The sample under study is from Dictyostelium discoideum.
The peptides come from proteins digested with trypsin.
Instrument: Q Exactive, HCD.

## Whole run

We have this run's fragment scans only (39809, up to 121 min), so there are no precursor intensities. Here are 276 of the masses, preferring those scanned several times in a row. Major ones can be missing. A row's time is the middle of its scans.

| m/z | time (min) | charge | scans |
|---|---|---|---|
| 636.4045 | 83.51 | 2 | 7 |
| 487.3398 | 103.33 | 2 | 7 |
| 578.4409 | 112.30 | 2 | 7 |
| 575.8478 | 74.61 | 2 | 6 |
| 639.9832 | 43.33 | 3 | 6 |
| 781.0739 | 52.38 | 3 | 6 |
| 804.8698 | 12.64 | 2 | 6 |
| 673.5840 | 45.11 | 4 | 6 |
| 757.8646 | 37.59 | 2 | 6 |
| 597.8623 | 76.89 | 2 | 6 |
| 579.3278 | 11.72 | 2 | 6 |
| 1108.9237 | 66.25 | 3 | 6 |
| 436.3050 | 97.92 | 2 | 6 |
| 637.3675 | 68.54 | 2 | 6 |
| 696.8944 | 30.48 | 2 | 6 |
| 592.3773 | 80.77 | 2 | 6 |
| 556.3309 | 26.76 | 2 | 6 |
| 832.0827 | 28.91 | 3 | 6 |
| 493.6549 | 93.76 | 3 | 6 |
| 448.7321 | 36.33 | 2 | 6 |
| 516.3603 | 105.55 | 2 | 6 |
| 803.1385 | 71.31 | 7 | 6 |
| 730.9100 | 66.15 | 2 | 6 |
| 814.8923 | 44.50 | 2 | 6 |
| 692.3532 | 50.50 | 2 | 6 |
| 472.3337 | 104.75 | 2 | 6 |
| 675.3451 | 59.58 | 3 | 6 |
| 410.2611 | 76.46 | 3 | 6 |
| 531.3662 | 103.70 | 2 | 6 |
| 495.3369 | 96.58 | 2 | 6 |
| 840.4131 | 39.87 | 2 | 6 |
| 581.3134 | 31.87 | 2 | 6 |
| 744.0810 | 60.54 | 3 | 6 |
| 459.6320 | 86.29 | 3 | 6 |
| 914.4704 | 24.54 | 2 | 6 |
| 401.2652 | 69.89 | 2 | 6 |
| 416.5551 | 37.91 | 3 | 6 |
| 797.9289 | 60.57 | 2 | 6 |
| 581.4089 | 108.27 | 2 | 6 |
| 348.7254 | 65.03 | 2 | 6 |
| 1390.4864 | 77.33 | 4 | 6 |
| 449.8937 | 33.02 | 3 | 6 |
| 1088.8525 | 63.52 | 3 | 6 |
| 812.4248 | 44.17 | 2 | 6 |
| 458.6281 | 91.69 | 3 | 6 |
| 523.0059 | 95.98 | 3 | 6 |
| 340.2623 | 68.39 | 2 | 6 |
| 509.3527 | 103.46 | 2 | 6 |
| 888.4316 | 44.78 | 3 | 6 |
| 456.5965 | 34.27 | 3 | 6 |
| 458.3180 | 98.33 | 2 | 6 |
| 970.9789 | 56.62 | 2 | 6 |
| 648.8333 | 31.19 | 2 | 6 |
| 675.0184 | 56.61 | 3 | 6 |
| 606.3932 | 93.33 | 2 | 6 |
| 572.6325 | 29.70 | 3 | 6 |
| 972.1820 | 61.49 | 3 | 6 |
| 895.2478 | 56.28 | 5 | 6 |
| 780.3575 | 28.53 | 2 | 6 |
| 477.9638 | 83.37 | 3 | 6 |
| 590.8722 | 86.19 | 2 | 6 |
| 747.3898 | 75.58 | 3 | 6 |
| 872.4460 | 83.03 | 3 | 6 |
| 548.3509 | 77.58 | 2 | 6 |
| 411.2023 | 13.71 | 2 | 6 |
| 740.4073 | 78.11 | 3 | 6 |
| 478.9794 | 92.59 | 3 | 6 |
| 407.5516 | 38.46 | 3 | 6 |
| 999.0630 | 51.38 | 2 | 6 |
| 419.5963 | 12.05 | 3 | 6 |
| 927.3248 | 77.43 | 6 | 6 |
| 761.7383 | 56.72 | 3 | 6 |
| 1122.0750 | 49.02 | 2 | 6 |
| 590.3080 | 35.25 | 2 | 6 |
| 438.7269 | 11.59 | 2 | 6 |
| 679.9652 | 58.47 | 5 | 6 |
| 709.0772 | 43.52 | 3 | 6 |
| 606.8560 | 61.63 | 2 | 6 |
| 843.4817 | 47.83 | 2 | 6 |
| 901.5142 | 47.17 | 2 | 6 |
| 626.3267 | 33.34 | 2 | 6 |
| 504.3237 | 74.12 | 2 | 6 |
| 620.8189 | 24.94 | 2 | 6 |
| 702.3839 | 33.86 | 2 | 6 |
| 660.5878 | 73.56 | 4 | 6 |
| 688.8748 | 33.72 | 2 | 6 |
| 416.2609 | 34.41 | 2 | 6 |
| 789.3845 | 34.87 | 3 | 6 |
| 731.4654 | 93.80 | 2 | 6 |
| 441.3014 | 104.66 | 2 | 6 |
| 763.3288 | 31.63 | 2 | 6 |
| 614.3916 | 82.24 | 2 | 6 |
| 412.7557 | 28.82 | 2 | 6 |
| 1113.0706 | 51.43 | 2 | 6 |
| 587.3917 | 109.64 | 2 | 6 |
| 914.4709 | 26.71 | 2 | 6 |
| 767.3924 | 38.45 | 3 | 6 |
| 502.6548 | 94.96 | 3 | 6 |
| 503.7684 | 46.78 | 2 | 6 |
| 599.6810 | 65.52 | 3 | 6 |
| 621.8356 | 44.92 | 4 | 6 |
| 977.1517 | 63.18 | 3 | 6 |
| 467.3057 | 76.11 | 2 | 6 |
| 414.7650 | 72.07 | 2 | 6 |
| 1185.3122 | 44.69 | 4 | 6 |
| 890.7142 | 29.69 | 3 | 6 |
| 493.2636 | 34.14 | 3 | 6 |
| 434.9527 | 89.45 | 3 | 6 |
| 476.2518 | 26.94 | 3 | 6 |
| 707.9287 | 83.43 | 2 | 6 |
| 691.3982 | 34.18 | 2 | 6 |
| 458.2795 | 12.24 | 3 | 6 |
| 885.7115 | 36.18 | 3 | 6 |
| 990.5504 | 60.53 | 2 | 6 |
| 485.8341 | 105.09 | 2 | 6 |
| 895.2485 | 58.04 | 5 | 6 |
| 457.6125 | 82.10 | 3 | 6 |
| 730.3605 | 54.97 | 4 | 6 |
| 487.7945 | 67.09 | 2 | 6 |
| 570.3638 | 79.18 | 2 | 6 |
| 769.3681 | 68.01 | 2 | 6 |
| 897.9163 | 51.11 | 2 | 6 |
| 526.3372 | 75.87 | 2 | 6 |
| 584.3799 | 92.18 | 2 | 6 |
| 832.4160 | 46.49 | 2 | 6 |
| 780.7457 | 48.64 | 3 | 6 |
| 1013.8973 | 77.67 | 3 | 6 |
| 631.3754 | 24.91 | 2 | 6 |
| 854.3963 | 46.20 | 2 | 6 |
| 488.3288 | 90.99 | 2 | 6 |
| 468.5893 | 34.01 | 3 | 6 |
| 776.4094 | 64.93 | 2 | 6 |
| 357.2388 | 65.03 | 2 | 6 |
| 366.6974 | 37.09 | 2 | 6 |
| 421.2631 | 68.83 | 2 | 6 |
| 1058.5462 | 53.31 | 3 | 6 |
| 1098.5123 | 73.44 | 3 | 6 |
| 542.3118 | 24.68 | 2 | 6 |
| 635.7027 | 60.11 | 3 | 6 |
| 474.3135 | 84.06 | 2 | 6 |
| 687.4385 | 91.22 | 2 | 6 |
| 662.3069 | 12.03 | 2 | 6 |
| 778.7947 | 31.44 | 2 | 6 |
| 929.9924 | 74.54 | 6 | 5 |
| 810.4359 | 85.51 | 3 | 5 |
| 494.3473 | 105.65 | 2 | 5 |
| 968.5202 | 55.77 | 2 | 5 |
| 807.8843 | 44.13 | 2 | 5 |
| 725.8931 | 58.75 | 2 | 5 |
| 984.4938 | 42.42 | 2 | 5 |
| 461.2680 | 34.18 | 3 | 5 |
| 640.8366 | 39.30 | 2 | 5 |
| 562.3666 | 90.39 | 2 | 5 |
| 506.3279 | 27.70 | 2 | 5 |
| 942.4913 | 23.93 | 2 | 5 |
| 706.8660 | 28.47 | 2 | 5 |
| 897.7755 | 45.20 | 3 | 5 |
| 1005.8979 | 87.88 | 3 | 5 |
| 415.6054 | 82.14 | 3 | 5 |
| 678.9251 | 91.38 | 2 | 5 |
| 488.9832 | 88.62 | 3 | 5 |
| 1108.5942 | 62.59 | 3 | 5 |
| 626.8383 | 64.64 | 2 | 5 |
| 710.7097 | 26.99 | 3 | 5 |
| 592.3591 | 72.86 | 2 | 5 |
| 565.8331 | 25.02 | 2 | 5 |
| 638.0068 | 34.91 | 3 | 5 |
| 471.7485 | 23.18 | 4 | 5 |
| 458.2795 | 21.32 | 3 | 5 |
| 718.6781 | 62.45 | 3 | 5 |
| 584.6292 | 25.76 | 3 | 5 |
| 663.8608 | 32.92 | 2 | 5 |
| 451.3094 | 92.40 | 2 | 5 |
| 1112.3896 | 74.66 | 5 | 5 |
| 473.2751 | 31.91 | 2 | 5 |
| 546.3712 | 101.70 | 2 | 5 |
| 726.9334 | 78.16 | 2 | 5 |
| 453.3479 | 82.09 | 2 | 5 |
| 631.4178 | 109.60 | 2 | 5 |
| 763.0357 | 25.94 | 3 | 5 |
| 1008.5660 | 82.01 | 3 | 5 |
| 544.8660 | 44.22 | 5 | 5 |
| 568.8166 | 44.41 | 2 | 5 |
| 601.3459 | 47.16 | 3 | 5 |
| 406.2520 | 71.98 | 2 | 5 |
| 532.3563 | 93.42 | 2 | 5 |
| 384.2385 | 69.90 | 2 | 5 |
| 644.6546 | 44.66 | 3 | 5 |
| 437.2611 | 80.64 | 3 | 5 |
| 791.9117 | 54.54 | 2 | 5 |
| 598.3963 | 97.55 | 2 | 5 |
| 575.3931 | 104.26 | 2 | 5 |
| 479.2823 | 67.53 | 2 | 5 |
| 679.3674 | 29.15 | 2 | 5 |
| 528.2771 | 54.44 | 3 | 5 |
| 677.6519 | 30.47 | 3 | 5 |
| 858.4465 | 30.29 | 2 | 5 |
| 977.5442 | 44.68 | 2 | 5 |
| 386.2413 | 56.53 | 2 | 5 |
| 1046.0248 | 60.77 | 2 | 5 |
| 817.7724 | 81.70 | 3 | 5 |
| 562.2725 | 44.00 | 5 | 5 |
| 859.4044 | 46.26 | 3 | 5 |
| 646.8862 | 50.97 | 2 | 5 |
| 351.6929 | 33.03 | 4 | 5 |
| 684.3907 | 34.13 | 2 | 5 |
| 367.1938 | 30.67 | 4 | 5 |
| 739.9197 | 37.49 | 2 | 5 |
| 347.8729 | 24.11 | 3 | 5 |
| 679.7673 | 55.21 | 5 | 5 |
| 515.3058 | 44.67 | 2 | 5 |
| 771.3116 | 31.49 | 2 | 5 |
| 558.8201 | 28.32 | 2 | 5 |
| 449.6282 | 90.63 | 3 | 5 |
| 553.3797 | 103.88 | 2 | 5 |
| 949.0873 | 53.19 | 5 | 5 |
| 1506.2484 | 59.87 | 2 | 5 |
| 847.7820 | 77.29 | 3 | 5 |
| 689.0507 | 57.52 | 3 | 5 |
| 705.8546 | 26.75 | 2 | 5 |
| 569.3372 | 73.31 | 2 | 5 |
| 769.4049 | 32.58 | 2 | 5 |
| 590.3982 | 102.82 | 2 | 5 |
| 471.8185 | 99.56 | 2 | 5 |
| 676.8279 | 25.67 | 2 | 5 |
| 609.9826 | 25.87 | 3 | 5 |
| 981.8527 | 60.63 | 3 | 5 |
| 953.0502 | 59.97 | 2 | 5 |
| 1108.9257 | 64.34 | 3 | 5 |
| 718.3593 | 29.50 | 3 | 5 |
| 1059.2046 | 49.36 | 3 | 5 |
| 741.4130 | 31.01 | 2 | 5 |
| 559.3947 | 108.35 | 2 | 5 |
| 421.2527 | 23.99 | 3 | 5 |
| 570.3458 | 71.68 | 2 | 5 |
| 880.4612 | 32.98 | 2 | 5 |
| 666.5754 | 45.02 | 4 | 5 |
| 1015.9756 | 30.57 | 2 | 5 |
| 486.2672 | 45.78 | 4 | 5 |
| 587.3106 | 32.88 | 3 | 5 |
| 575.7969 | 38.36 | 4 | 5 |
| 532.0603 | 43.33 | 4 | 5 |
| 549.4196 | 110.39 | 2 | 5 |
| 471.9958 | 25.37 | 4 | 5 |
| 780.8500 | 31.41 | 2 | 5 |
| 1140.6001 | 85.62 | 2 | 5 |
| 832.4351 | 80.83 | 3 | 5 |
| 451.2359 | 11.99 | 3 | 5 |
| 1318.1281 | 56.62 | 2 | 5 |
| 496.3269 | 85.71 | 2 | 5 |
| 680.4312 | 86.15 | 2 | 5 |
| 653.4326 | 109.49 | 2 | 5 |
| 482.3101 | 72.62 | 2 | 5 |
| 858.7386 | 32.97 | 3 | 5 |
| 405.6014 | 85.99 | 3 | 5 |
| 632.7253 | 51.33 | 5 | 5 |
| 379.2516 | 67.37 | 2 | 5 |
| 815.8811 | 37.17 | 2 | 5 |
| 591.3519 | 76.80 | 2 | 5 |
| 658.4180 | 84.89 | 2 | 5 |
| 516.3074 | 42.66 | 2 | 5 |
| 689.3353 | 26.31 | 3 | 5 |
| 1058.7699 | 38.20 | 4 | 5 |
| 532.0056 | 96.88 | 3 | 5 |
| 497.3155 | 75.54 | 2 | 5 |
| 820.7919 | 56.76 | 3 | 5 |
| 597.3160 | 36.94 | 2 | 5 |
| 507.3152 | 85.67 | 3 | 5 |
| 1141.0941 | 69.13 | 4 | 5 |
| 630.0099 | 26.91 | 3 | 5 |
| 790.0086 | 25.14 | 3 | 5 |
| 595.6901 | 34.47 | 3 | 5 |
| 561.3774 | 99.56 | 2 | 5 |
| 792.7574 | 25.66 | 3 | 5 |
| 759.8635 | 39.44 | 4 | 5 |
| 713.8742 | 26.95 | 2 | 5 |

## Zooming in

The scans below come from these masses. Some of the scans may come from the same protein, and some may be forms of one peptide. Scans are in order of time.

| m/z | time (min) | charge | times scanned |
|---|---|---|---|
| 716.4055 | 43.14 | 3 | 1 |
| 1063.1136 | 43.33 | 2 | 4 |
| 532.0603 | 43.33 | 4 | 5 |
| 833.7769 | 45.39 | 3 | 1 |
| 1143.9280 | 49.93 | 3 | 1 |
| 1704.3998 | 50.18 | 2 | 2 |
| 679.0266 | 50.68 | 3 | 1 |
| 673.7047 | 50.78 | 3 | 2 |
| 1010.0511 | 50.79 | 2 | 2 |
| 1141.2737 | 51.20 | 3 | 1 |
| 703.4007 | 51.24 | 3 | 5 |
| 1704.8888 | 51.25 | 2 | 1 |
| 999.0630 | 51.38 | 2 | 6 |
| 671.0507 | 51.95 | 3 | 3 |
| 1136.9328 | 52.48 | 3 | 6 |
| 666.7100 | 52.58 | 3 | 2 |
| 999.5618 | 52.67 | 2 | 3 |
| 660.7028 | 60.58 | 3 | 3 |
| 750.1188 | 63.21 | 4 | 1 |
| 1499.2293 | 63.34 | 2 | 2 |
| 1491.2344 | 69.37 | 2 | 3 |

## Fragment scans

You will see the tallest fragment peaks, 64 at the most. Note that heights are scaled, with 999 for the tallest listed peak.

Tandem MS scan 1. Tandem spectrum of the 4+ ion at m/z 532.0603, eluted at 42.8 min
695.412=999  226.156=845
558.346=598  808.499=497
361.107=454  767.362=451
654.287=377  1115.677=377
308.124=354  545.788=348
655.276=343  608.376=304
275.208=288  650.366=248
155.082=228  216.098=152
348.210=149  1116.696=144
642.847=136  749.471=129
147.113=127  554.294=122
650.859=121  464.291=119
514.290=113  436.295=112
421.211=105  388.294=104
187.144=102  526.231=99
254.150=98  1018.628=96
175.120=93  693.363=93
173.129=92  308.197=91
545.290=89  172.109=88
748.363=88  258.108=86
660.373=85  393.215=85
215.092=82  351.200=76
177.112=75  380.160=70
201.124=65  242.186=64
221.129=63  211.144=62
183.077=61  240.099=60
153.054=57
Candidate sequences:
1. QASQQELPKPPILSGYLKK | probable
Annotation: [(147.113, "y1"), (172.109, "a2"), (173.129, "internal-LS-CO"), (183.077, "b2-NH3"), (201.124, "internal-LS"), (211.144, "internal-LP"), (216.098, "internal-SQ"), (226.156, "internal-PK"), (240.099, "internal-QE-H2O"), (242.186, "internal-LK"), (258.108, "internal-QE"), (275.208, "y2"), (308.124, "internal-SGY"), (308.197, "internal-PPI"), (348.210, "y6 2+"), (388.294, "y3"), (421.211, "internal-LSGY"), (436.295, "internal-LPKP"), (526.231, "b5-NH3"), (545.290, "b10-H2O 2+"), (545.788, "b10-NH3 2+"), (554.294, "b10 2+"), (558.346, "y10 2+"), (608.376, "y5"), (650.366, "b12-H2O 2+"), (650.859, "b12-NH3 2+"), (654.287, "b6-H2O"), (655.276, "b6-NH3"), (660.373, "b18 3+"), (695.412, "y6"), (767.362, "b7-H2O"), (808.499, "y7"), (1018.628, "y9"), (1115.677, "y10")]

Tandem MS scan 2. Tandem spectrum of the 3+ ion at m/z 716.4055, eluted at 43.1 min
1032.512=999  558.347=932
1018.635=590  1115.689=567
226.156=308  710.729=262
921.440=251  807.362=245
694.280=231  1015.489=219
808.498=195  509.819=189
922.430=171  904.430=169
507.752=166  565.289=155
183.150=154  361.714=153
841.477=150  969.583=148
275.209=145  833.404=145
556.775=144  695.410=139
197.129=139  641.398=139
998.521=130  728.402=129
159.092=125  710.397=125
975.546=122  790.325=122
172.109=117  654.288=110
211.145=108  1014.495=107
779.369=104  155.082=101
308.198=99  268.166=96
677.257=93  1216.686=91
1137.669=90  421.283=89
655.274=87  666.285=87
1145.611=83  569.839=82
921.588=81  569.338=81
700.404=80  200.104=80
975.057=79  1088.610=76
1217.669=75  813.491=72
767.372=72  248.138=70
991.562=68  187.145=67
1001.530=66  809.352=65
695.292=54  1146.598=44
Against scan 1, the neutral mass is about 21.98 Da heavier. Shared peaks include that scan's y2, y6, y7, y9, y10 and y10 2+. Moved by the same mass, divided by the ion's charge: scan 1's b10 2+ to 565.289.
Candidate sequences:
1. QASQQELPKPPILSGYLKK and a sodium ion in place of a proton (+21.982 Da), position not fixed by the fragments | probable
Annotation: [(172.109, "a2"), (183.150, "internal-LP-CO"), (200.104, "b2"), (211.145, "internal-LP"), (226.156, "internal-PK"), (275.209, "y2"), (308.198, "internal-PPI"), (421.283, "internal-PPIL"), (507.752, "b9-H2O 2+"), (509.819, "y9 2+"), (556.775, "b10-NH3 2+"), (558.347, "y10 2+"), (565.289, "b10 2+"), (666.285, "a6"), (677.257, "b6-NH3"), (694.280, "b6"), (695.410, "y6"), (710.397, "p-H2O 3+"), (710.729, "p-NH3 3+"), (779.369, "a7"), (807.362, "b7"), (808.498, "y7"), (921.588, "y8"), (1014.495, "b9-H2O"), (1015.489, "b9-NH3"), (1018.635, "y9"), (1032.512, "b9"), (1115.689, "y10")]

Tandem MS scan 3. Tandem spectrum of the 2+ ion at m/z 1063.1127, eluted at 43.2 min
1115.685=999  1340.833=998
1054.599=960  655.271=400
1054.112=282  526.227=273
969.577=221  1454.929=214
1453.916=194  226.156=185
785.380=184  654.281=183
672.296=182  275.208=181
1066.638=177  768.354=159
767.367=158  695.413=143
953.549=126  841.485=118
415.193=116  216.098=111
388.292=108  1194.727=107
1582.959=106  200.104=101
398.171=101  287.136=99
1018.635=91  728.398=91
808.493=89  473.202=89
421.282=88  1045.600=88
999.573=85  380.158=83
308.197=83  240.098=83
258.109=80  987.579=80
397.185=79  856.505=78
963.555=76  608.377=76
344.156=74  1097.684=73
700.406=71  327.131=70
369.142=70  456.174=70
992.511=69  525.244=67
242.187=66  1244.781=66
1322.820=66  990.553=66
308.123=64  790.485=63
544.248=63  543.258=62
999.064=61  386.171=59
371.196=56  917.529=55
The same neutral mass as scan 1, at another charge and at about the same time. Recurring here: that scan's y2, y3, y5, y6, y7, y9 and y10.
Candidate sequences:
1. QASQQELPKPPILSGYLKK | confident
Annotation: [(200.104, "b2"), (216.098, "internal-SQ"), (226.156, "internal-PK"), (240.098, "internal-QE-H2O"), (242.187, "internal-LK"), (258.109, "internal-QE"), (275.208, "y2"), (287.136, "b3"), (308.123, "internal-SGY"), (308.197, "internal-PPI"), (344.156, "internal-SQQ"), (371.196, "internal-QEL"), (386.171, "internal-QQE"), (388.292, "y3"), (397.185, "b4-H2O"), (398.171, "b4-NH3"), (415.193, "b4"), (421.282, "internal-PPIL"), (473.202, "internal-SQQE"), (525.244, "b5-H2O"), (526.227, "b5-NH3"), (543.258, "b5"), (608.377, "y5"), (654.281, "b6-H2O"), (655.271, "b6-NH3"), (672.296, "b6"), (695.413, "y6"), (767.367, "b7-H2O"), (768.354, "b7-NH3"), (785.380, "b7"), (790.485, "y7-H2O"), (808.493, "y7"), (963.555, "y17 2+"), (992.511, "b9-H2O"), (1018.635, "y9"), (1054.599, "p-NH3 2+"), (1097.684, "y10-H2O"), (1115.685, "y10"), (1322.820, "y12-H2O"), (1340.833, "y12"), (1453.916, "y13"), (1454.929, "y13 13C"), (1582.959, "y14")]

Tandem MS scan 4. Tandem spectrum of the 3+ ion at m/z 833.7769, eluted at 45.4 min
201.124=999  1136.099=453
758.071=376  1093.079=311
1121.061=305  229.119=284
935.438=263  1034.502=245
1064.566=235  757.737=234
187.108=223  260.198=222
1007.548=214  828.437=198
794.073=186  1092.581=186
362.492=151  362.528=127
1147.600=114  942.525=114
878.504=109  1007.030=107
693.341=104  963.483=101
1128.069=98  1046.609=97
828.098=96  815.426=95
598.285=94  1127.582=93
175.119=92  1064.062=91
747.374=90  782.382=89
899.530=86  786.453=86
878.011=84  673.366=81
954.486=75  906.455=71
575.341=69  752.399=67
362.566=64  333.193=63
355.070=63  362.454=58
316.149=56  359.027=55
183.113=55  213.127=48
Candidate sequences:
1. DLSGNEESKRPENLEILK[Carboxymethyl]EIK | unlikely
Annotation: [(201.124, "a2"), (229.119, "b2"), (260.198, "y2"), (316.149, "b3"), (575.341, "y4"), (598.285, "b11-H2O 2+"), (757.737, "y19 3+"), (758.071, "y19 3+ 13C"), (828.098, "p-NH3 3+"), (828.437, "p-NH3 3+ 13C"), (878.011, "y14 2+"), (906.455, "b16 2+"), (942.525, "y15 2+"), (954.486, "b17-NH3 2+"), (1007.030, "y16 2+"), (1064.062, "y17 2+"), (1092.581, "y18 2+"), (1093.079, "y18 2+ 13C"), (1127.582, "y19-NH3 2+"), (1136.099, "y19 2+")]

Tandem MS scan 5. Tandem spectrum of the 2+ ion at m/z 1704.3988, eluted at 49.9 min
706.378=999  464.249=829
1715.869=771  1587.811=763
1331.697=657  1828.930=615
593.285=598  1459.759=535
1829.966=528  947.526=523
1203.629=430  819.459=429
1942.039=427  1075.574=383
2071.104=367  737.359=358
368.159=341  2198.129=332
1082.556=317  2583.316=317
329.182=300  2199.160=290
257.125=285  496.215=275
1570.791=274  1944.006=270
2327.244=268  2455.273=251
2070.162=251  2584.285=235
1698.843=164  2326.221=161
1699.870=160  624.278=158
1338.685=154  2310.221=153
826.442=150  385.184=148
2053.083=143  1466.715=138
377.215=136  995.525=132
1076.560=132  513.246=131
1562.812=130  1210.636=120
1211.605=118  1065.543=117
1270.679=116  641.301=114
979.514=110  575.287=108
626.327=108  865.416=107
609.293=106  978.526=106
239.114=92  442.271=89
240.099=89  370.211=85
Candidate sequences:
1. SLQIQQQQQQQQLLQQQQQQQILESTTR | confident
Annotation: [(257.125, "internal-QQ"), (329.182, "b3"), (370.211, "internal-QIQ"), (377.215, "y3"), (385.184, "internal-QQQ"), (442.271, "b4"), (464.249, "y4"), (513.246, "internal-QQQQ"), (575.287, "y5-H2O"), (593.285, "y5"), (706.378, "y6"), (819.459, "y7"), (826.442, "b7"), (947.526, "y8"), (1065.543, "b9-NH3"), (1075.574, "y9"), (1082.556, "b9"), (1203.629, "y10"), (1210.636, "b10"), (1331.697, "y11"), (1338.685, "b11"), (1459.759, "y12"), (1466.715, "b12"), (1562.812, "b13-NH3"), (1570.791, "y13-NH3"), (1587.811, "y13"), (1698.843, "y14-NH3"), (1715.869, "y14"), (1828.930, "y15"), (1942.039, "y16"), (2053.083, "y17-NH3"), (2198.129, "y18"), (2326.221, "y19"), (2327.244, "y19 13C")]

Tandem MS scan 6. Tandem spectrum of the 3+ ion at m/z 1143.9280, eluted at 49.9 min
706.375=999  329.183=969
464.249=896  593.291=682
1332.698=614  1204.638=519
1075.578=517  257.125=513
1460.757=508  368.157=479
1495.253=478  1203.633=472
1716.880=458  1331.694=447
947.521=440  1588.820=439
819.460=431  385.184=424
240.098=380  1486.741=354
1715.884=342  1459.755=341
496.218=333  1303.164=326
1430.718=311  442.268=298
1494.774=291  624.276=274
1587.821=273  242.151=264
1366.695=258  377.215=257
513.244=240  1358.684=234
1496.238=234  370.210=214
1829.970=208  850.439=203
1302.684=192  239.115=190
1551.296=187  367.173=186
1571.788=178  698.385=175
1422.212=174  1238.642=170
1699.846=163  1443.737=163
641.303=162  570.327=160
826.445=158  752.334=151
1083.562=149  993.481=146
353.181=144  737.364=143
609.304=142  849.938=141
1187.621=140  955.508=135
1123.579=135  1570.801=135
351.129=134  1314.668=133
Candidate sequences: no reliable match

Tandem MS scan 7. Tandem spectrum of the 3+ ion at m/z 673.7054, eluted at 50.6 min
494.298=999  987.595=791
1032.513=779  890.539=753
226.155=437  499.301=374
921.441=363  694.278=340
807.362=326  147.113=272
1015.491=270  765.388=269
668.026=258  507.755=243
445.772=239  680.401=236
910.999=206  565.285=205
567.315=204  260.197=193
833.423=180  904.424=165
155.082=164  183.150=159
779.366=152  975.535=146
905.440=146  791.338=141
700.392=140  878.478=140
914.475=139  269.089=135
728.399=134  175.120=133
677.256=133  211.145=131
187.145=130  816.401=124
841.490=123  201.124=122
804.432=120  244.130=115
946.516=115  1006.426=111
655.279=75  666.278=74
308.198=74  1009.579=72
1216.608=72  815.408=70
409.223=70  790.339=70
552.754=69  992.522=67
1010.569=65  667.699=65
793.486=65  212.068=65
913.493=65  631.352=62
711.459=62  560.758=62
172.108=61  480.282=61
Compared with scan 2, this peptide measures about 128.10 Da lighter. Recurring here: scan 2's b6, b7, b9 and b10 2+. Shifted by that mass: that scan's y2 to 147.113 (y1 here), y6 to 567.315 (y5 here), y7 to 680.401 (y6 here), y8 to 793.486 (y7 here), y9 to 890.539 (y8 here).
Candidate sequences:
1. QASQQELPKPPILSGYLK + a sodium ion in place of a proton (+21.982 Da) (site open) | probable
Annotation: [(147.113, "y1"), (172.108, "a2"), (183.150, "internal-LP-CO"), (201.124, "internal-LS"), (211.145, "internal-LP"), (226.155, "internal-PK"), (260.197, "y2"), (308.198, "internal-PPI"), (445.772, "y8 2+"), (480.282, "y4"), (494.298, "y9 2+"), (507.755, "b9-H2O 2+"), (565.285, "b10 2+"), (567.315, "y5"), (667.699, "p-H2O 3+"), (668.026, "p-NH3 3+"), (677.256, "b6-NH3"), (680.401, "y6"), (694.278, "b6"), (779.366, "a7"), (790.339, "b7-NH3"), (793.486, "y7"), (807.362, "b7"), (890.539, "y8"), (904.424, "b8"), (987.595, "y9"), (1015.491, "b9-NH3"), (1032.513, "b9")]

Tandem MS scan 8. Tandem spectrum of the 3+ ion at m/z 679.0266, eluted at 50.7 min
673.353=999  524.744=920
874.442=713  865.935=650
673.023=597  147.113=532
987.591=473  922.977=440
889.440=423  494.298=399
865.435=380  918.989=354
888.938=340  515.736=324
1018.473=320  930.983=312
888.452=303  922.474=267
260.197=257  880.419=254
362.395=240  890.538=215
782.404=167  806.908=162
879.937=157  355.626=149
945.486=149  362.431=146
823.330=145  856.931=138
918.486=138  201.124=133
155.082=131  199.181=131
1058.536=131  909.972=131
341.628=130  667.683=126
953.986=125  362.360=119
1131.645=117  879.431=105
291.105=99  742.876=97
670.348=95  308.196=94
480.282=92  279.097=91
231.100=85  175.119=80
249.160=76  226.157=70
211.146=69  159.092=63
Compared with scan 7, the neutral mass is about 15.96 Da heavier. Recurring here: that scan's y1, y2, y4, y8, y9 and y9 2+. Shifted by that mass: that scan's b7 to 823.330.
Candidate sequences:
1. QASQQELPKPPILSGYLK, carrying a calcium ion in place of two protons (+37.947 Da) at an undetermined site | probable
Annotation: [(147.113, "y1"), (201.124, "internal-LS"), (211.146, "internal-LP"), (226.157, "internal-PK"), (260.197, "y2"), (308.196, "internal-PPI"), (480.282, "y4"), (494.298, "y9 2+"), (515.736, "b9-H2O 2+"), (524.744, "b9 2+"), (673.023, "p-H2O 3+"), (673.353, "p-NH3 3+"), (806.908, "b15 2+"), (823.330, "b7"), (879.431, "b16-H2O 2+"), (879.937, "b16-H2O 2+ 13C"), (890.538, "y8"), (909.972, "y16-NH3 2+"), (918.486, "y16 2+"), (945.486, "y17-NH3 2+"), (987.591, "y9")]

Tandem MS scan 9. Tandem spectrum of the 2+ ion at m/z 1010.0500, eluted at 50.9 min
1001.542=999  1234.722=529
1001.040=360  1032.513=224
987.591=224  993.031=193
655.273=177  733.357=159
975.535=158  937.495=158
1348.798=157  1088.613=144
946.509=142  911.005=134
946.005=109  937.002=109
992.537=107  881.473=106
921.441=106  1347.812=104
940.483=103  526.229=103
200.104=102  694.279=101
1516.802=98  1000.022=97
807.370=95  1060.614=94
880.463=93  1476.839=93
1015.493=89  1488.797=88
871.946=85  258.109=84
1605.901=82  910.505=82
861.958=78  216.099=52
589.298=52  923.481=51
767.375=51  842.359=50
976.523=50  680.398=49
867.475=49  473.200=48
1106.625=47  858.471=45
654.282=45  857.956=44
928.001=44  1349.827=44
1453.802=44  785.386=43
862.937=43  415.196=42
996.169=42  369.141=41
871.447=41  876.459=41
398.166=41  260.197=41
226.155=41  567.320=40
Same neutral mass as scan 7, at another charge and at about the same time. Recurring here: that scan's b6, b7, b9, y2, y5, y6 and y9.
Candidate sequences:
1. QASQQELPKPPILSGYLK with a sodium ion in place of a proton (+21.982 Da) (unlocalised) | probable
Annotation: [(200.104, "b2"), (216.099, "internal-SQ"), (226.155, "internal-PK"), (260.197, "y2"), (398.166, "b4-NH3"), (415.196, "b4"), (526.229, "b5-NH3"), (567.320, "y5"), (680.398, "y6"), (694.279, "b6"), (807.370, "b7"), (858.471, "y15-NH3 2+"), (871.447, "b16-H2O 2+"), (871.946, "b16-NH3 2+"), (880.463, "b16 2+"), (910.505, "y16 2+"), (911.005, "y16 2+ 13C"), (928.001, "b17-H2O 2+"), (937.002, "b17 2+"), (937.495, "y17-NH3 2+"), (987.591, "y9"), (1001.040, "p-H2O 2+"), (1001.542, "p-NH3 2+"), (1015.493, "b9-NH3"), (1032.513, "b9"), (1476.839, "y13")]

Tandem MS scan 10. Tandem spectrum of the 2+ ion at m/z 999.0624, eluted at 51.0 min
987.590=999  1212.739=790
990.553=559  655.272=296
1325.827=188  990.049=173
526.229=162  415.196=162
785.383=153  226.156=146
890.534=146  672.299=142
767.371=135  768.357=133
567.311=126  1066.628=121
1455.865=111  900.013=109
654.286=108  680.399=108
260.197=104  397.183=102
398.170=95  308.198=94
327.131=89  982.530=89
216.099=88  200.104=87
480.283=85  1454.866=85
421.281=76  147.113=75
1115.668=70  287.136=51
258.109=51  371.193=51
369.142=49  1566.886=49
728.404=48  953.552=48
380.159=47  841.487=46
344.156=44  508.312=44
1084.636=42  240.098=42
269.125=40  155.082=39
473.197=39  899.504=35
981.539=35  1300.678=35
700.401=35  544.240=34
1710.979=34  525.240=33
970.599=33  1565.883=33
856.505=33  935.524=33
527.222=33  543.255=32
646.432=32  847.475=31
Against scan 9, this peptide measures about 21.98 Da lighter. Recurring here: scan 9's b2, b4, y2, y5, y6 and y9. Shifted by that mass, divided by the ion's charge: scan 9's b6 to 672.299, b7 to 785.383, y13 to 1454.866, y16 2+ to 899.504.
Candidate sequences:
1. QASQQELPKPPILSGYLK | confident
Annotation: [(147.113, "y1"), (200.104, "b2"), (216.099, "internal-SQ"), (226.156, "internal-PK"), (240.098, "internal-QE-H2O"), (258.109, "internal-QE"), (260.197, "y2"), (269.125, "b3-H2O"), (287.136, "b3"), (308.198, "internal-PPI"), (344.156, "internal-SQQ"), (371.193, "internal-QEL"), (397.183, "b4-H2O"), (398.170, "b4-NH3"), (415.196, "b4"), (421.281, "internal-PPIL"), (473.197, "internal-SQQE"), (480.283, "y4"), (508.312, "internal-PPILS"), (525.240, "b5-H2O"), (526.229, "b5-NH3"), (543.255, "b5"), (567.311, "y5"), (646.432, "internal-PKPPIL"), (654.286, "b6-H2O"), (655.272, "b6-NH3"), (672.299, "b6"), (680.399, "y6"), (767.371, "b7-H2O"), (768.357, "b7-NH3"), (785.383, "b7"), (847.475, "y15-NH3 2+"), (890.534, "y8"), (899.504, "y16 2+"), (987.590, "y9"), (990.049, "p-H2O 2+"), (990.553, "p-NH3 2+"), (1115.668, "y10"), (1212.739, "y11"), (1300.678, "b12-NH3"), (1325.827, "y12"), (1454.866, "y13"), (1455.865, "y13 13C"), (1565.883, "y14-NH3"), (1566.886, "y14-NH3 13C"), (1710.979, "y15")]

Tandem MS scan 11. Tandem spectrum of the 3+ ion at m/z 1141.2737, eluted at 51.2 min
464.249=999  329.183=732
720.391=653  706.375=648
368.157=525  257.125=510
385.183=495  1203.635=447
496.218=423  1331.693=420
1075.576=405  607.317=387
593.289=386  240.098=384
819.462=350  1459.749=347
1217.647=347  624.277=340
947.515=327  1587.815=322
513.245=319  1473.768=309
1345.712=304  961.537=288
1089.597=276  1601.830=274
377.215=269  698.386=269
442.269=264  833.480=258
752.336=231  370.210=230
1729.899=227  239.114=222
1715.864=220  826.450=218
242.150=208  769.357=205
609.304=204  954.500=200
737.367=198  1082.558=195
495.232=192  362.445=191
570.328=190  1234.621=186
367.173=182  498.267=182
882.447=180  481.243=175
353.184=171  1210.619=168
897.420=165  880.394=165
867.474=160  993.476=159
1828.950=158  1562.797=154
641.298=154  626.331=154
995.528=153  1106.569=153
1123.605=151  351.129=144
Candidate sequences: unidentified

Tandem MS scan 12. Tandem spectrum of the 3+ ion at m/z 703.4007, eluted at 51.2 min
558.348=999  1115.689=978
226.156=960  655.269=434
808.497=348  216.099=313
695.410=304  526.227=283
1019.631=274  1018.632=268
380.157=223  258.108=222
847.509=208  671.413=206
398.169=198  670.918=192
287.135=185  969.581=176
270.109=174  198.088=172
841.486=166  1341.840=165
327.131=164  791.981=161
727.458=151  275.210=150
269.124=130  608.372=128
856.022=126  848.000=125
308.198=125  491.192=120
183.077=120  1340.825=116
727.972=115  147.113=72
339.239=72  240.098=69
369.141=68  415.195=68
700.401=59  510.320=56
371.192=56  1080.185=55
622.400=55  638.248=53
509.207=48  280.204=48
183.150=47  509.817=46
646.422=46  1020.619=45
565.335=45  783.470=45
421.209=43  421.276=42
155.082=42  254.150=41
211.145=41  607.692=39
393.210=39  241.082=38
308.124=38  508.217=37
Against scan 3, this peptide measures about 17.03 Da lighter. Shared peaks include scan 3's y2, y5, y6, y7, y9, y10 and y12. Shifted by that mass: scan 3's b2 to 183.077, b3 to 270.109, b4 to 398.169, b5 to 526.227, b6 to 655.269.
Candidate sequences:
1. [Gln->pyro-Glu]-QASQQELPKPPILSGYLKK | confident
Annotation: [(147.113, "y1"), (155.082, "a2"), (183.077, "b2"), (183.150, "internal-LP-CO"), (198.088, "internal-SQ-H2O"), (211.145, "internal-LP"), (216.099, "internal-SQ"), (226.156, "internal-PK"), (240.098, "internal-QE-H2O"), (258.108, "internal-QE"), (269.124, "internal-ASQ-H2O"), (270.109, "b3"), (275.210, "y2"), (287.135, "internal-ASQ"), (308.124, "internal-SGY"), (308.198, "internal-PPI"), (339.239, "internal-LPK"), (371.192, "internal-QEL"), (380.157, "b4-H2O"), (398.169, "b4"), (415.195, "internal-ASQQ"), (421.209, "internal-LSGY"), (508.217, "b5-H2O"), (509.207, "b5-NH3"), (509.817, "y9 2+"), (510.320, "y9 2+ 13C"), (526.227, "b5"), (558.348, "y10 2+"), (565.335, "internal-PPILSG"), (608.372, "y5"), (622.400, "y11 2+"), (638.248, "b6-NH3"), (655.269, "b6"), (670.918, "y12 2+"), (695.410, "y6"), (727.458, "y13 2+"), (783.470, "y14-NH3 2+"), (791.981, "y14 2+"), (808.497, "y7"), (847.509, "y15-NH3 2+"), (856.022, "y15 2+"), (1018.632, "y9"), (1019.631, "y9 13C"), (1115.689, "y10"), (1340.825, "y12")]

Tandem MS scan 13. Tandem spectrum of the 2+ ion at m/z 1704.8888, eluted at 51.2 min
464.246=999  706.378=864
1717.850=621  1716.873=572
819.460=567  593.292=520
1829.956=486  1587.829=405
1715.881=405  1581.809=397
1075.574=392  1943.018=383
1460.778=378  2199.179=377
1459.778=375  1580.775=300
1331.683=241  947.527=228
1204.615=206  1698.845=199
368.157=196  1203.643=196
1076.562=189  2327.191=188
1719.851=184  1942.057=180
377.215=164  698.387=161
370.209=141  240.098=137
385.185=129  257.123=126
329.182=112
Compared with scan 5, this peptide measures about 0.98 Da heavier. Shared peaks include scan 5's y6, y7, y8, y9, y10, y11, y12 and y13. Moved by the same mass: that scan's y14 to 1716.873, y16 to 1943.018, y19 to 2327.191.
Candidate sequences:
1. SLQIQQQQQQQQLLQ[Deamidated]QQQQQQILESTTR | likely
2. SLQIQQQQQQQQ[Deamidated]LLQQQQQQQILESTTR | unlikely
3. SLQIQQQQQQQ[Deamidated]QLLQQQQQQQILESTTR | unlikely
Same sequence; the site is what is uncertain.
Annotation (best match): [(329.182, "b3"), (370.209, "internal-QIQ"), (377.215, "y3"), (385.185, "internal-QQQ"), (464.246, "y4"), (593.292, "y5"), (698.387, "b6"), (706.378, "y6"), (819.460, "y7"), (947.527, "y8"), (1075.574, "y9"), (1203.643, "y10"), (1331.683, "y11"), (1459.778, "y12"), (1460.778, "y12 13C"), (1587.829, "y13"), (1698.845, "y14-H2O"), (1716.873, "y14"), (1829.956, "y15"), (1943.018, "y16"), (2199.179, "y18"), (2327.191, "y19")]

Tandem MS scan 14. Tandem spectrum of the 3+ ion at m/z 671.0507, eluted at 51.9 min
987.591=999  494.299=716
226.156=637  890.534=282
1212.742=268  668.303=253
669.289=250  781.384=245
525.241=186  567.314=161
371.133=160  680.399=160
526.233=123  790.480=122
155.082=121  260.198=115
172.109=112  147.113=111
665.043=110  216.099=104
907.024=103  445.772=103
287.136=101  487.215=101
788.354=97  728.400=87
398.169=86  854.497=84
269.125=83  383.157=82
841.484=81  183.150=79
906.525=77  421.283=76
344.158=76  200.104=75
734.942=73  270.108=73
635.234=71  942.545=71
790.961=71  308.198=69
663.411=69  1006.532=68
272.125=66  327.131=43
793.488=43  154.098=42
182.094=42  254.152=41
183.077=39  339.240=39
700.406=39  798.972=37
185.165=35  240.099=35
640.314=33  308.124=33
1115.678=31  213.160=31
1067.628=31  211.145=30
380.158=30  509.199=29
Against scan 10, this peptide measures about 14.02 Da heavier. Shared peaks include scan 10's y1, y2, y5, y6, y8, y9, y10 and y11. Moved by the same mass, divided by the ion's charge: that scan's y16 2+ to 906.525.
Candidate sequences:
1. QASQQE[Methyl]LPKPPILSGYLK | probable
Annotation: [(147.113, "y1"), (172.109, "a2"), (182.094, "b2-H2O"), (183.077, "b2-NH3"), (183.150, "internal-LP-CO"), (200.104, "b2"), (211.145, "internal-LP"), (216.099, "internal-SQ"), (226.156, "internal-PK"), (260.198, "y2"), (269.125, "b3-H2O"), (270.108, "b3-NH3"), (272.125, "internal-QE[Methyl]"), (287.136, "b3"), (308.124, "internal-SGY"), (308.198, "internal-PPI"), (339.240, "internal-LPK"), (344.158, "internal-SQQ"), (398.169, "b4-NH3"), (421.283, "internal-PPIL"), (445.772, "y8 2+"), (487.215, "internal-SQQE[Methyl]"), (494.299, "y9 2+"), (525.241, "b5-H2O"), (526.233, "b5-NH3"), (567.314, "y5"), (663.411, "y12 2+"), (665.043, "p-H2O 3+"), (668.303, "b6-H2O"), (669.289, "b6-NH3"), (680.399, "y6"), (734.942, "y13 2+"), (781.384, "b7-H2O"), (793.488, "y7"), (798.972, "y14 2+"), (854.497, "y15-NH3 2+"), (890.534, "y8"), (906.525, "y16 2+"), (907.024, "y16 2+ 13C"), (987.591, "y9"), (1006.532, "b9-H2O"), (1115.678, "y10"), (1212.742, "y11")]

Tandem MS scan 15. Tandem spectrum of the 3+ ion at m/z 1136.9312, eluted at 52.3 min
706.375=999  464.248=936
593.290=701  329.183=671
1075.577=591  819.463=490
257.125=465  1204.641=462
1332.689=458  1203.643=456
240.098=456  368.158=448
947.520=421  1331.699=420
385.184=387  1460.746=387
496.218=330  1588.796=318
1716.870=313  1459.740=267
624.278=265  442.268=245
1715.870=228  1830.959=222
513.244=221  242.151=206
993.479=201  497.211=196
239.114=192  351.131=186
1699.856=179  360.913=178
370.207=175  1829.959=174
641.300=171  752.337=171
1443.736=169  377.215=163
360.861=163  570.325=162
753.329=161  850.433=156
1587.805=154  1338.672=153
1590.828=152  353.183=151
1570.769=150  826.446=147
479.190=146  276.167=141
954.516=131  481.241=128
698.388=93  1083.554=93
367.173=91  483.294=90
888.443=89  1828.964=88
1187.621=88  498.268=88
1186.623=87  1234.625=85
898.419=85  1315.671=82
Candidate sequences:
1. SLQIQQQQQQQQLLQQQ[Deamidated]QQQQILESTTR | unlikely
2. SLQIQQQQQQQQLLQQQQ[Deamidated]QQQILESTTR | unlikely
3. SLQIQQQQQQQQLLQQQQQQQILESTTR as its M+1 isotope | unlikely
4. SLQIQQQQQQQQLLQQQQQ[Deamidated]QQILESTTR | unlikely
Annotation (best match): [(242.151, "internal-LQ"), (257.125, "internal-QQ"), (276.167, "y2"), (329.183, "b3"), (377.215, "y3"), (385.184, "internal-QQQ"), (442.268, "b4"), (464.248, "y4"), (483.294, "internal-LQIQ"), (498.268, "internal-QIQQ"), (513.244, "internal-QQQQ"), (570.325, "b5"), (593.290, "y5"), (698.388, "b6"), (706.375, "y6"), (819.463, "y7"), (826.446, "b7"), (947.520, "y8"), (954.516, "b8"), (1075.577, "y9"), (1186.623, "y10-NH3"), (1187.621, "y10-NH3 13C"), (1203.643, "y10"), (1204.641, "y10 13C"), (1331.699, "y11"), (1338.672, "b11"), (1443.736, "y12-NH3"), (1460.746, "y12"), (1570.769, "y13-H2O"), (1588.796, "y13"), (1699.856, "y14-NH3"), (1716.870, "y14"), (1829.959, "y15"), (1830.959, "y15 13C")]

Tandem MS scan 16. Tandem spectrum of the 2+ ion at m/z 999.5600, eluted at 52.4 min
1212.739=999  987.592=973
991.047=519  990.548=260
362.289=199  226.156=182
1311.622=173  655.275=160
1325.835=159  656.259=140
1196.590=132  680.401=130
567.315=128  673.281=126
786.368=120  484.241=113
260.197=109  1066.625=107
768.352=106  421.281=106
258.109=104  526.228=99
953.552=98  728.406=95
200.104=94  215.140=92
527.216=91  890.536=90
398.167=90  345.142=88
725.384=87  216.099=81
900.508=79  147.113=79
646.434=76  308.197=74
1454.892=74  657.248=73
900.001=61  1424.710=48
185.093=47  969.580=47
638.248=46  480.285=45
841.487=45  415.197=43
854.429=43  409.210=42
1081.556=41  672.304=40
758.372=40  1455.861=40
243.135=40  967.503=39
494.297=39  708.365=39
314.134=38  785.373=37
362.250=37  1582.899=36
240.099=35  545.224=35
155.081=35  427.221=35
Compared with scan 10, the neutral mass is about 1.00 Da heavier. Shared peaks include scan 10's y2, y4, y5, y6, y8, y9, y11 and y12. Shifted by that mass, divided by the ion's charge: that scan's b6 to 673.281, b7 to 786.368, y16 2+ to 900.001.
Candidate sequences:
1. QASQQ[Deamidated]ELPKPPILSGYLK | probable
2. QASQ[Deamidated]QELPKPPILSGYLK | unlikely
Same sequence; the site is what is uncertain.
Annotation (best match): [(147.113, "y1"), (200.104, "b2"), (215.140, "internal-EL-CO"), (216.099, "internal-SQ"), (226.156, "internal-PK"), (243.135, "internal-EL"), (258.109, "internal-QQ[Deamidated]"), (260.197, "y2"), (308.197, "internal-PPI"), (345.142, "internal-SQQ[Deamidated]"), (398.167, "b4-NH3"), (415.197, "b4"), (421.281, "internal-PPIL"), (480.285, "y4"), (494.297, "y9 2+"), (526.228, "b5-H2O"), (527.216, "b5-NH3"), (567.315, "y5"), (646.434, "internal-PKPPIL"), (655.275, "b6-H2O"), (656.259, "b6-NH3"), (673.281, "b6"), (680.401, "y6"), (758.372, "a7"), (768.352, "b7-H2O"), (786.368, "b7"), (890.536, "y8"), (900.001, "y16 2+"), (900.508, "y16 2+ 13C"), (969.580, "y9-H2O"), (987.592, "y9"), (990.548, "p-H2O 2+"), (991.047, "p-NH3 2+"), (1212.739, "y11"), (1325.835, "y12")]

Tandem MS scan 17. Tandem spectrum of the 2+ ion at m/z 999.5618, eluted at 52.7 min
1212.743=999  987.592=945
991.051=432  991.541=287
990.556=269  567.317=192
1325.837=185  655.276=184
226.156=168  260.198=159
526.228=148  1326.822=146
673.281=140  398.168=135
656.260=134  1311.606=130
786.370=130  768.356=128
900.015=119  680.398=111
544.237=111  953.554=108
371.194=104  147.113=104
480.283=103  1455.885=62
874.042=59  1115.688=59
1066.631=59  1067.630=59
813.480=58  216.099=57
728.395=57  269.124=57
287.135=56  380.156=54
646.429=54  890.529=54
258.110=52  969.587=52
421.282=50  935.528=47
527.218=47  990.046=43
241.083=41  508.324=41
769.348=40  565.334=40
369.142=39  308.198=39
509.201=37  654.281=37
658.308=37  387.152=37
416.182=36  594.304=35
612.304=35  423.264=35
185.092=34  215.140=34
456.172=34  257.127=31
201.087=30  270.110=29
The same precursor as scan 16 and at about the same time. A modification may sit on another residue here, which would move the fragments between the two sites. Recurring here: that scan's y4, y5, y6, y8, y9, y11, y12 and y16 2+.
Candidate sequences:
1. QASQ[Deamidated]QELPKPPILSGYLK | likely
2. QASQQ[Deamidated]ELPKPPILSGYLK | unlikely
Same sequence; the site is what is uncertain.
Annotation (best match): [(147.113, "y1"), (226.156, "internal-PK"), (258.110, "internal-Q[Deamidated]Q"), (260.198, "y2"), (269.124, "b3-H2O"), (270.110, "b3-NH3"), (287.135, "b3"), (308.198, "internal-PPI"), (369.142, "internal-Q[Deamidated]QE-H2O"), (371.194, "internal-QEL"), (387.152, "internal-Q[Deamidated]QE"), (398.168, "b4-H2O"), (416.182, "b4"), (421.282, "internal-PPIL"), (423.264, "y3"), (480.283, "y4"), (526.228, "b5-H2O"), (527.218, "b5-NH3"), (544.237, "b5"), (565.334, "internal-PPILSG"), (567.317, "y5"), (594.304, "b11-H2O 2+"), (646.429, "internal-PKPPIL"), (655.276, "b6-H2O"), (656.260, "b6-NH3"), (673.281, "b6"), (680.398, "y6"), (768.356, "b7-H2O"), (769.348, "b7-NH3"), (786.370, "b7"), (890.529, "y8"), (900.015, "y16 2+"), (935.528, "y17 2+"), (969.587, "y9-H2O"), (987.592, "y9"), (990.556, "p-H2O 2+"), (991.051, "p-NH3 2+"), (1115.688, "y10"), (1212.743, "y11"), (1325.837, "y12")]

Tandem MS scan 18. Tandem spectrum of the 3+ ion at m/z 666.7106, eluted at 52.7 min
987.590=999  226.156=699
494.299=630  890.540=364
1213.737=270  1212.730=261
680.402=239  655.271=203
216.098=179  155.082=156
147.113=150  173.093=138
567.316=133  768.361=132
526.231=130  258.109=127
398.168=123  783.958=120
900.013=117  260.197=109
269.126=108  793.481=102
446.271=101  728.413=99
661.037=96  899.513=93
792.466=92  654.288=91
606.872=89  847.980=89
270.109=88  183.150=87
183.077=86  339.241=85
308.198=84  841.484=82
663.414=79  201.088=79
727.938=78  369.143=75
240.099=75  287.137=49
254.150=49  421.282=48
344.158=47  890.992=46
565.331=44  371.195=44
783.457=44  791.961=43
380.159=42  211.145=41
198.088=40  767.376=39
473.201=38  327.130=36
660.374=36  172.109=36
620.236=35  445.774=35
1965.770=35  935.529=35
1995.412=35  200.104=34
Candidate sequences:
1. QASQQELPKPPILSGYLK as its M+1 isotope | probable
Annotation: [(147.113, "y1"), (172.109, "a2"), (183.077, "b2-NH3"), (183.150, "internal-LP-CO"), (198.088, "internal-SQ-H2O"), (200.104, "b2"), (211.145, "internal-LP"), (216.098, "internal-SQ"), (226.156, "internal-PK"), (240.099, "internal-QE-H2O"), (258.109, "internal-QE"), (260.197, "y2"), (269.126, "b3-H2O"), (270.109, "b3-NH3"), (287.137, "b3"), (308.198, "internal-PPI"), (339.241, "internal-LPK"), (344.158, "internal-SQQ"), (371.195, "internal-QEL"), (398.168, "b4-NH3"), (421.282, "internal-PPIL"), (445.774, "y8 2+"), (446.271, "y8 2+ 13C"), (473.201, "internal-SQQE"), (494.299, "y9 2+"), (526.231, "b5-NH3"), (567.316, "y5"), (606.872, "y11 2+"), (654.288, "b6-H2O"), (655.271, "b6-NH3"), (660.374, "p-H2O 3+"), (663.414, "y12 2+"), (680.402, "y6"), (727.938, "y13 2+"), (767.376, "b7-H2O"), (768.361, "b7-NH3"), (783.457, "y14-NH3 2+"), (783.958, "y14-NH3 2+ 13C"), (791.961, "y14 2+"), (792.466, "y14 2+ 13C"), (793.481, "y7"), (890.540, "y8"), (890.992, "y16-NH3 2+"), (899.513, "y16 2+"), (900.013, "y16 2+ 13C"), (987.590, "y9"), (1212.730, "y11"), (1213.737, "y11 13C")]

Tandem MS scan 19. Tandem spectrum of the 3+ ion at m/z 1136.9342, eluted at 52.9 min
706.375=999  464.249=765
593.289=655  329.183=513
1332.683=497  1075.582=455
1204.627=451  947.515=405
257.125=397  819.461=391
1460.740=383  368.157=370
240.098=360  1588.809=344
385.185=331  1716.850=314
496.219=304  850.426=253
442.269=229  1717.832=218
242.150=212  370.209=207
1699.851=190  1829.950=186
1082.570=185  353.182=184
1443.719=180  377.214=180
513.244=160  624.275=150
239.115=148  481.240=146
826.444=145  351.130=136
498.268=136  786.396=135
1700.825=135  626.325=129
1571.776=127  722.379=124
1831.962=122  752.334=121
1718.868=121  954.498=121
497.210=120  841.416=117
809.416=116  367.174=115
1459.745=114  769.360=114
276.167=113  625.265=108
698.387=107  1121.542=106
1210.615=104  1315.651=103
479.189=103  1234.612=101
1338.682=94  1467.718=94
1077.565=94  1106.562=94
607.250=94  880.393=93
Against scan 5, the neutral mass is about 1.00 Da heavier. The peaks in common include scan 5's b11, y3, y4, y5, y6, y7, y8 and y9. Moved by the same mass: that scan's y10 to 1204.627, y11 to 1332.683, y12 to 1460.740, y13 to 1588.809, y14 to 1716.850.
Candidate sequences:
1. SLQIQQQQQQQQLLQQQQQ[Deamidated]QQILESTTR | confident
Annotation: [(242.150, "internal-LQ"), (257.125, "internal-QQ"), (276.167, "y2"), (329.183, "b3"), (370.209, "internal-QIQ"), (377.214, "y3"), (385.185, "internal-QQQ"), (442.269, "b4"), (464.249, "y4"), (498.268, "internal-QIQQ"), (513.244, "internal-QQQQ"), (593.289, "y5"), (698.387, "b6"), (706.375, "y6"), (786.396, "y13-NH3 2+"), (809.416, "b7-NH3"), (819.461, "y7"), (826.444, "b7"), (850.426, "y14-NH3 2+"), (947.515, "y8"), (954.498, "b8"), (1075.582, "y9"), (1082.570, "b9"), (1204.627, "y10"), (1210.615, "b10"), (1315.651, "y11-NH3"), (1332.683, "y11"), (1338.682, "b11"), (1443.719, "y12-NH3"), (1460.740, "y12"), (1571.776, "y13-NH3"), (1588.809, "y13"), (1699.851, "y14-NH3"), (1716.850, "y14"), (1829.950, "y15")]

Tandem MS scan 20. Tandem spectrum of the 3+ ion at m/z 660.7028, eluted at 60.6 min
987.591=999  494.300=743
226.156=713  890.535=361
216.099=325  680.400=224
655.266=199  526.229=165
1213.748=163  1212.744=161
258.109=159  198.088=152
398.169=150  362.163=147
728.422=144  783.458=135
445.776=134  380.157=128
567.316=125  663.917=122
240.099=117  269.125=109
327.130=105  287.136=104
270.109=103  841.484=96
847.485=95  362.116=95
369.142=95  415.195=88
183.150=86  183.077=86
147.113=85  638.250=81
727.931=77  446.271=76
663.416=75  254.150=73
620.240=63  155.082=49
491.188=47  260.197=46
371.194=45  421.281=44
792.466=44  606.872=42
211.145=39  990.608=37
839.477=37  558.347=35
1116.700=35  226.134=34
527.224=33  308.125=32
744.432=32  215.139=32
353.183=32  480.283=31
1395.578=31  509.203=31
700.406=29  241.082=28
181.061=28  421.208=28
Compared with scan 10, the neutral mass is about 17.02 Da lighter. Recurring here: scan 10's y1, y2, y4, y5, y6, y8, y9 and y11. Moved by the same mass: scan 10's b2 to 183.077, b3 to 270.109, b4 to 398.169, b5 to 526.229, b6 to 655.266.
Candidate sequences:
1. [Gln->pyro-Glu]-QASQQELPKPPILSGYLK | confident
Annotation: [(147.113, "y1"), (155.082, "a2"), (183.077, "b2"), (183.150, "internal-LP-CO"), (198.088, "internal-SQ-H2O"), (211.145, "internal-LP"), (216.099, "internal-SQ"), (226.156, "internal-PK"), (240.099, "internal-QE-H2O"), (258.109, "internal-QE"), (260.197, "y2"), (269.125, "internal-ASQ-H2O"), (270.109, "b3"), (287.136, "internal-ASQ"), (308.125, "internal-SGY"), (353.183, "internal-QEL-H2O"), (371.194, "internal-QEL"), (380.157, "b4-H2O"), (398.169, "b4"), (415.195, "internal-ASQQ"), (421.208, "internal-LSGY"), (421.281, "internal-PPIL"), (445.776, "y8 2+"), (480.283, "y4"), (494.300, "y9 2+"), (509.203, "b5-NH3"), (526.229, "b5"), (558.347, "y10 2+"), (567.316, "y5"), (606.872, "y11 2+"), (638.250, "b6-NH3"), (655.266, "b6"), (663.416, "y12 2+"), (680.400, "y6"), (727.931, "y13 2+"), (783.458, "y14-NH3 2+"), (847.485, "y15-NH3 2+"), (890.535, "y8"), (987.591, "y9"), (1212.744, "y11"), (1213.748, "y11 13C")]

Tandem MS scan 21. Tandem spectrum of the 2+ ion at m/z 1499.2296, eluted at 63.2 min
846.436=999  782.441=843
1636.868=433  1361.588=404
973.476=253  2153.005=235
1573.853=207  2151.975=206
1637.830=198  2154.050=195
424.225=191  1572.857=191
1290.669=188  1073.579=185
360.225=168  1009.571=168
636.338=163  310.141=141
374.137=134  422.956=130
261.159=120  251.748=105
Candidate sequences:
1. LFYYEKEGDSEPYGFVNLPEM[Oxidation]INVK | probable
Annotation: [(261.159, "b2"), (360.225, "y3"), (374.137, "internal-PEM[Oxidation]"), (424.225, "b3"), (782.441, "y7-CH4SO"), (846.436, "y7"), (973.476, "b7"), (1009.571, "y9-CH4SO"), (1073.579, "y9"), (1361.588, "b11"), (1636.868, "y14"), (2151.975, "b18")]

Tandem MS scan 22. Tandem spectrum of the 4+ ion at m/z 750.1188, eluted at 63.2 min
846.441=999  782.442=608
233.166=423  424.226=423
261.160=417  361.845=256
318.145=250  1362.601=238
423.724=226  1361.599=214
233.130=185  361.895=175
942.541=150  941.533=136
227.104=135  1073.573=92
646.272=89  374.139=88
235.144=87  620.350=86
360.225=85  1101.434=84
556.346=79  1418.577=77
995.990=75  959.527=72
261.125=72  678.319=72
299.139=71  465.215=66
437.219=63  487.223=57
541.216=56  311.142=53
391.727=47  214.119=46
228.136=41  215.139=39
Same neutral mass as scan 21, in a different charge state and at about the same time. Recurring here: scan 21's b2, b3, b11, y3, y7 and y9.
Candidate sequences:
1. LFYYEKEGDSEPYGFVNLPEM[Oxidation]INVK | probable
Annotation: [(214.119, "internal-VN"), (227.104, "internal-EP"), (228.136, "internal-NL"), (233.130, "internal-PY-CO"), (233.166, "a2"), (261.125, "internal-PY"), (261.160, "b2"), (311.142, "internal-FY"), (318.145, "internal-PYG"), (360.225, "y3"), (374.139, "internal-PEM[Oxidation]"), (391.727, "y7-CH4SO 2+"), (423.724, "y7 2+"), (424.226, "b3"), (465.215, "internal-PYGF"), (487.223, "internal-LPEM[Oxidation]"), (556.346, "y5-CH4SO"), (620.350, "y5"), (782.442, "y7-CH4SO"), (846.441, "y7"), (959.527, "y8"), (1073.573, "y9"), (1361.599, "b11"), (1362.601, "b11 13C")]

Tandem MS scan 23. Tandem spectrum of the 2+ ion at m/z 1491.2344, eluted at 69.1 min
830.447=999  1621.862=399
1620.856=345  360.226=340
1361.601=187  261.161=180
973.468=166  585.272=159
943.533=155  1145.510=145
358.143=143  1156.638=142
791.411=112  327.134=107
Against scan 21, this peptide measures about 15.99 Da lighter. Shared peaks include scan 21's b2, b7, b11 and y3. Moved by the same mass: scan 21's y7 to 830.447, y14 to 1620.856.
Candidate sequences:
1. LFYYEKEGDSEPYGFVNLPEMINVK | probable
Annotation: [(261.161, "b2"), (327.134, "internal-YY"), (358.143, "internal-PEM"), (360.226, "y3"), (585.272, "internal-PEMIN"), (830.447, "y7"), (943.533, "y8"), (973.468, "b7"), (1145.510, "b9"), (1156.638, "y10"), (1361.601, "b11"), (1620.856, "y14"), (1621.862, "y14 13C")]

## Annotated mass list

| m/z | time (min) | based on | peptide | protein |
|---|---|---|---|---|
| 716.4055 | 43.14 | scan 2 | QASQQELPKPPILSGYLKK plus a sodium ion in place of a proton (+21.982 Da), site not determined | DDB_G0275795 |
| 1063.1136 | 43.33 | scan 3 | QASQQELPKPPILSGYLKK | DDB_G0275795 |
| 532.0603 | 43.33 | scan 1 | QASQQELPKPPILSGYLKK | DDB_G0275795 |
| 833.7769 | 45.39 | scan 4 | DLSGNEESKRPENLEILK[Carboxymethyl]EIK (only a guess) | DDB_G0275795, if the peptide is right |
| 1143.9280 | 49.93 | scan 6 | no label | - |
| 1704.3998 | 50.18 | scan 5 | SLQIQQQQQQQQLLQQQQQQQILESTTR | DDB_G0275795 |
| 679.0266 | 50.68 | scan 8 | QASQQELPKPPILSGYLK plus a calcium ion in place of two protons (+37.947 Da), site not determined | DDB_G0275795 |
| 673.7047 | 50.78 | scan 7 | QASQQELPKPPILSGYLK plus a sodium ion in place of a proton (+21.982 Da), site not determined | DDB_G0275795 |
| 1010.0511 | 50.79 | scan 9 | QASQQELPKPPILSGYLK and a sodium ion in place of a proton (+21.982 Da), position not fixed by the fragments | DDB_G0275795 |
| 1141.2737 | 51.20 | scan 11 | no label | - |
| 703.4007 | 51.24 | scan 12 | [Gln->pyro-Glu]-QASQQELPKPPILSGYLKK | DDB_G0275795 |
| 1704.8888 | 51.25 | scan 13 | SLQIQQQQQQQQLLQ[Deamidated]QQQQQQILESTTR (site uncertain) | DDB_G0275795 |
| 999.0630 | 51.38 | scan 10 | QASQQELPKPPILSGYLK | DDB_G0275795 |
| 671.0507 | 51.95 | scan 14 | QASQQE[Methyl]LPKPPILSGYLK | DDB_G0275795 |
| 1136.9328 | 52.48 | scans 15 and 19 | SLQIQQQQQQQQLLQQQQQ[Deamidated]QQILESTTR | DDB_G0275795 |
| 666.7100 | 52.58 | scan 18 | QASQQELPKPPILSGYLK as its M+1 isotope | DDB_G0275795 |
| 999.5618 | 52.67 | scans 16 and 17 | QASQQ[Deamidated]ELPKPPILSGYLK (site uncertain) | DDB_G0275795 |
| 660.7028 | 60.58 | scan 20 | [Gln->pyro-Glu]-QASQQELPKPPILSGYLK | DDB_G0275795 |
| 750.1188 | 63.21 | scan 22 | LFYYEKEGDSEPYGFVNLPEM[Oxidation]INVK | DDB_G0275795 |
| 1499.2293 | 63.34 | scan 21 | LFYYEKEGDSEPYGFVNLPEM[Oxidation]INVK | DDB_G0275795 |
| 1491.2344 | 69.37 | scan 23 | LFYYEKEGDSEPYGFVNLPEMINVK | DDB_G0275795 |

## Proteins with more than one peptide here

- Scans 1, 2, 3, 5, 7, 8, 9, 10, 12, 13, 14, 15, 16, 17, 18, 19, 20, 21, 22 and 23: 4 peptides of PH domain-containing protein DDB_G0275795 (DDB_G0275795, Q1ZXL0). These scans cover residues 85-112, 115-133 and 155-179 of its 808 residues. Scan 4 may belong here too.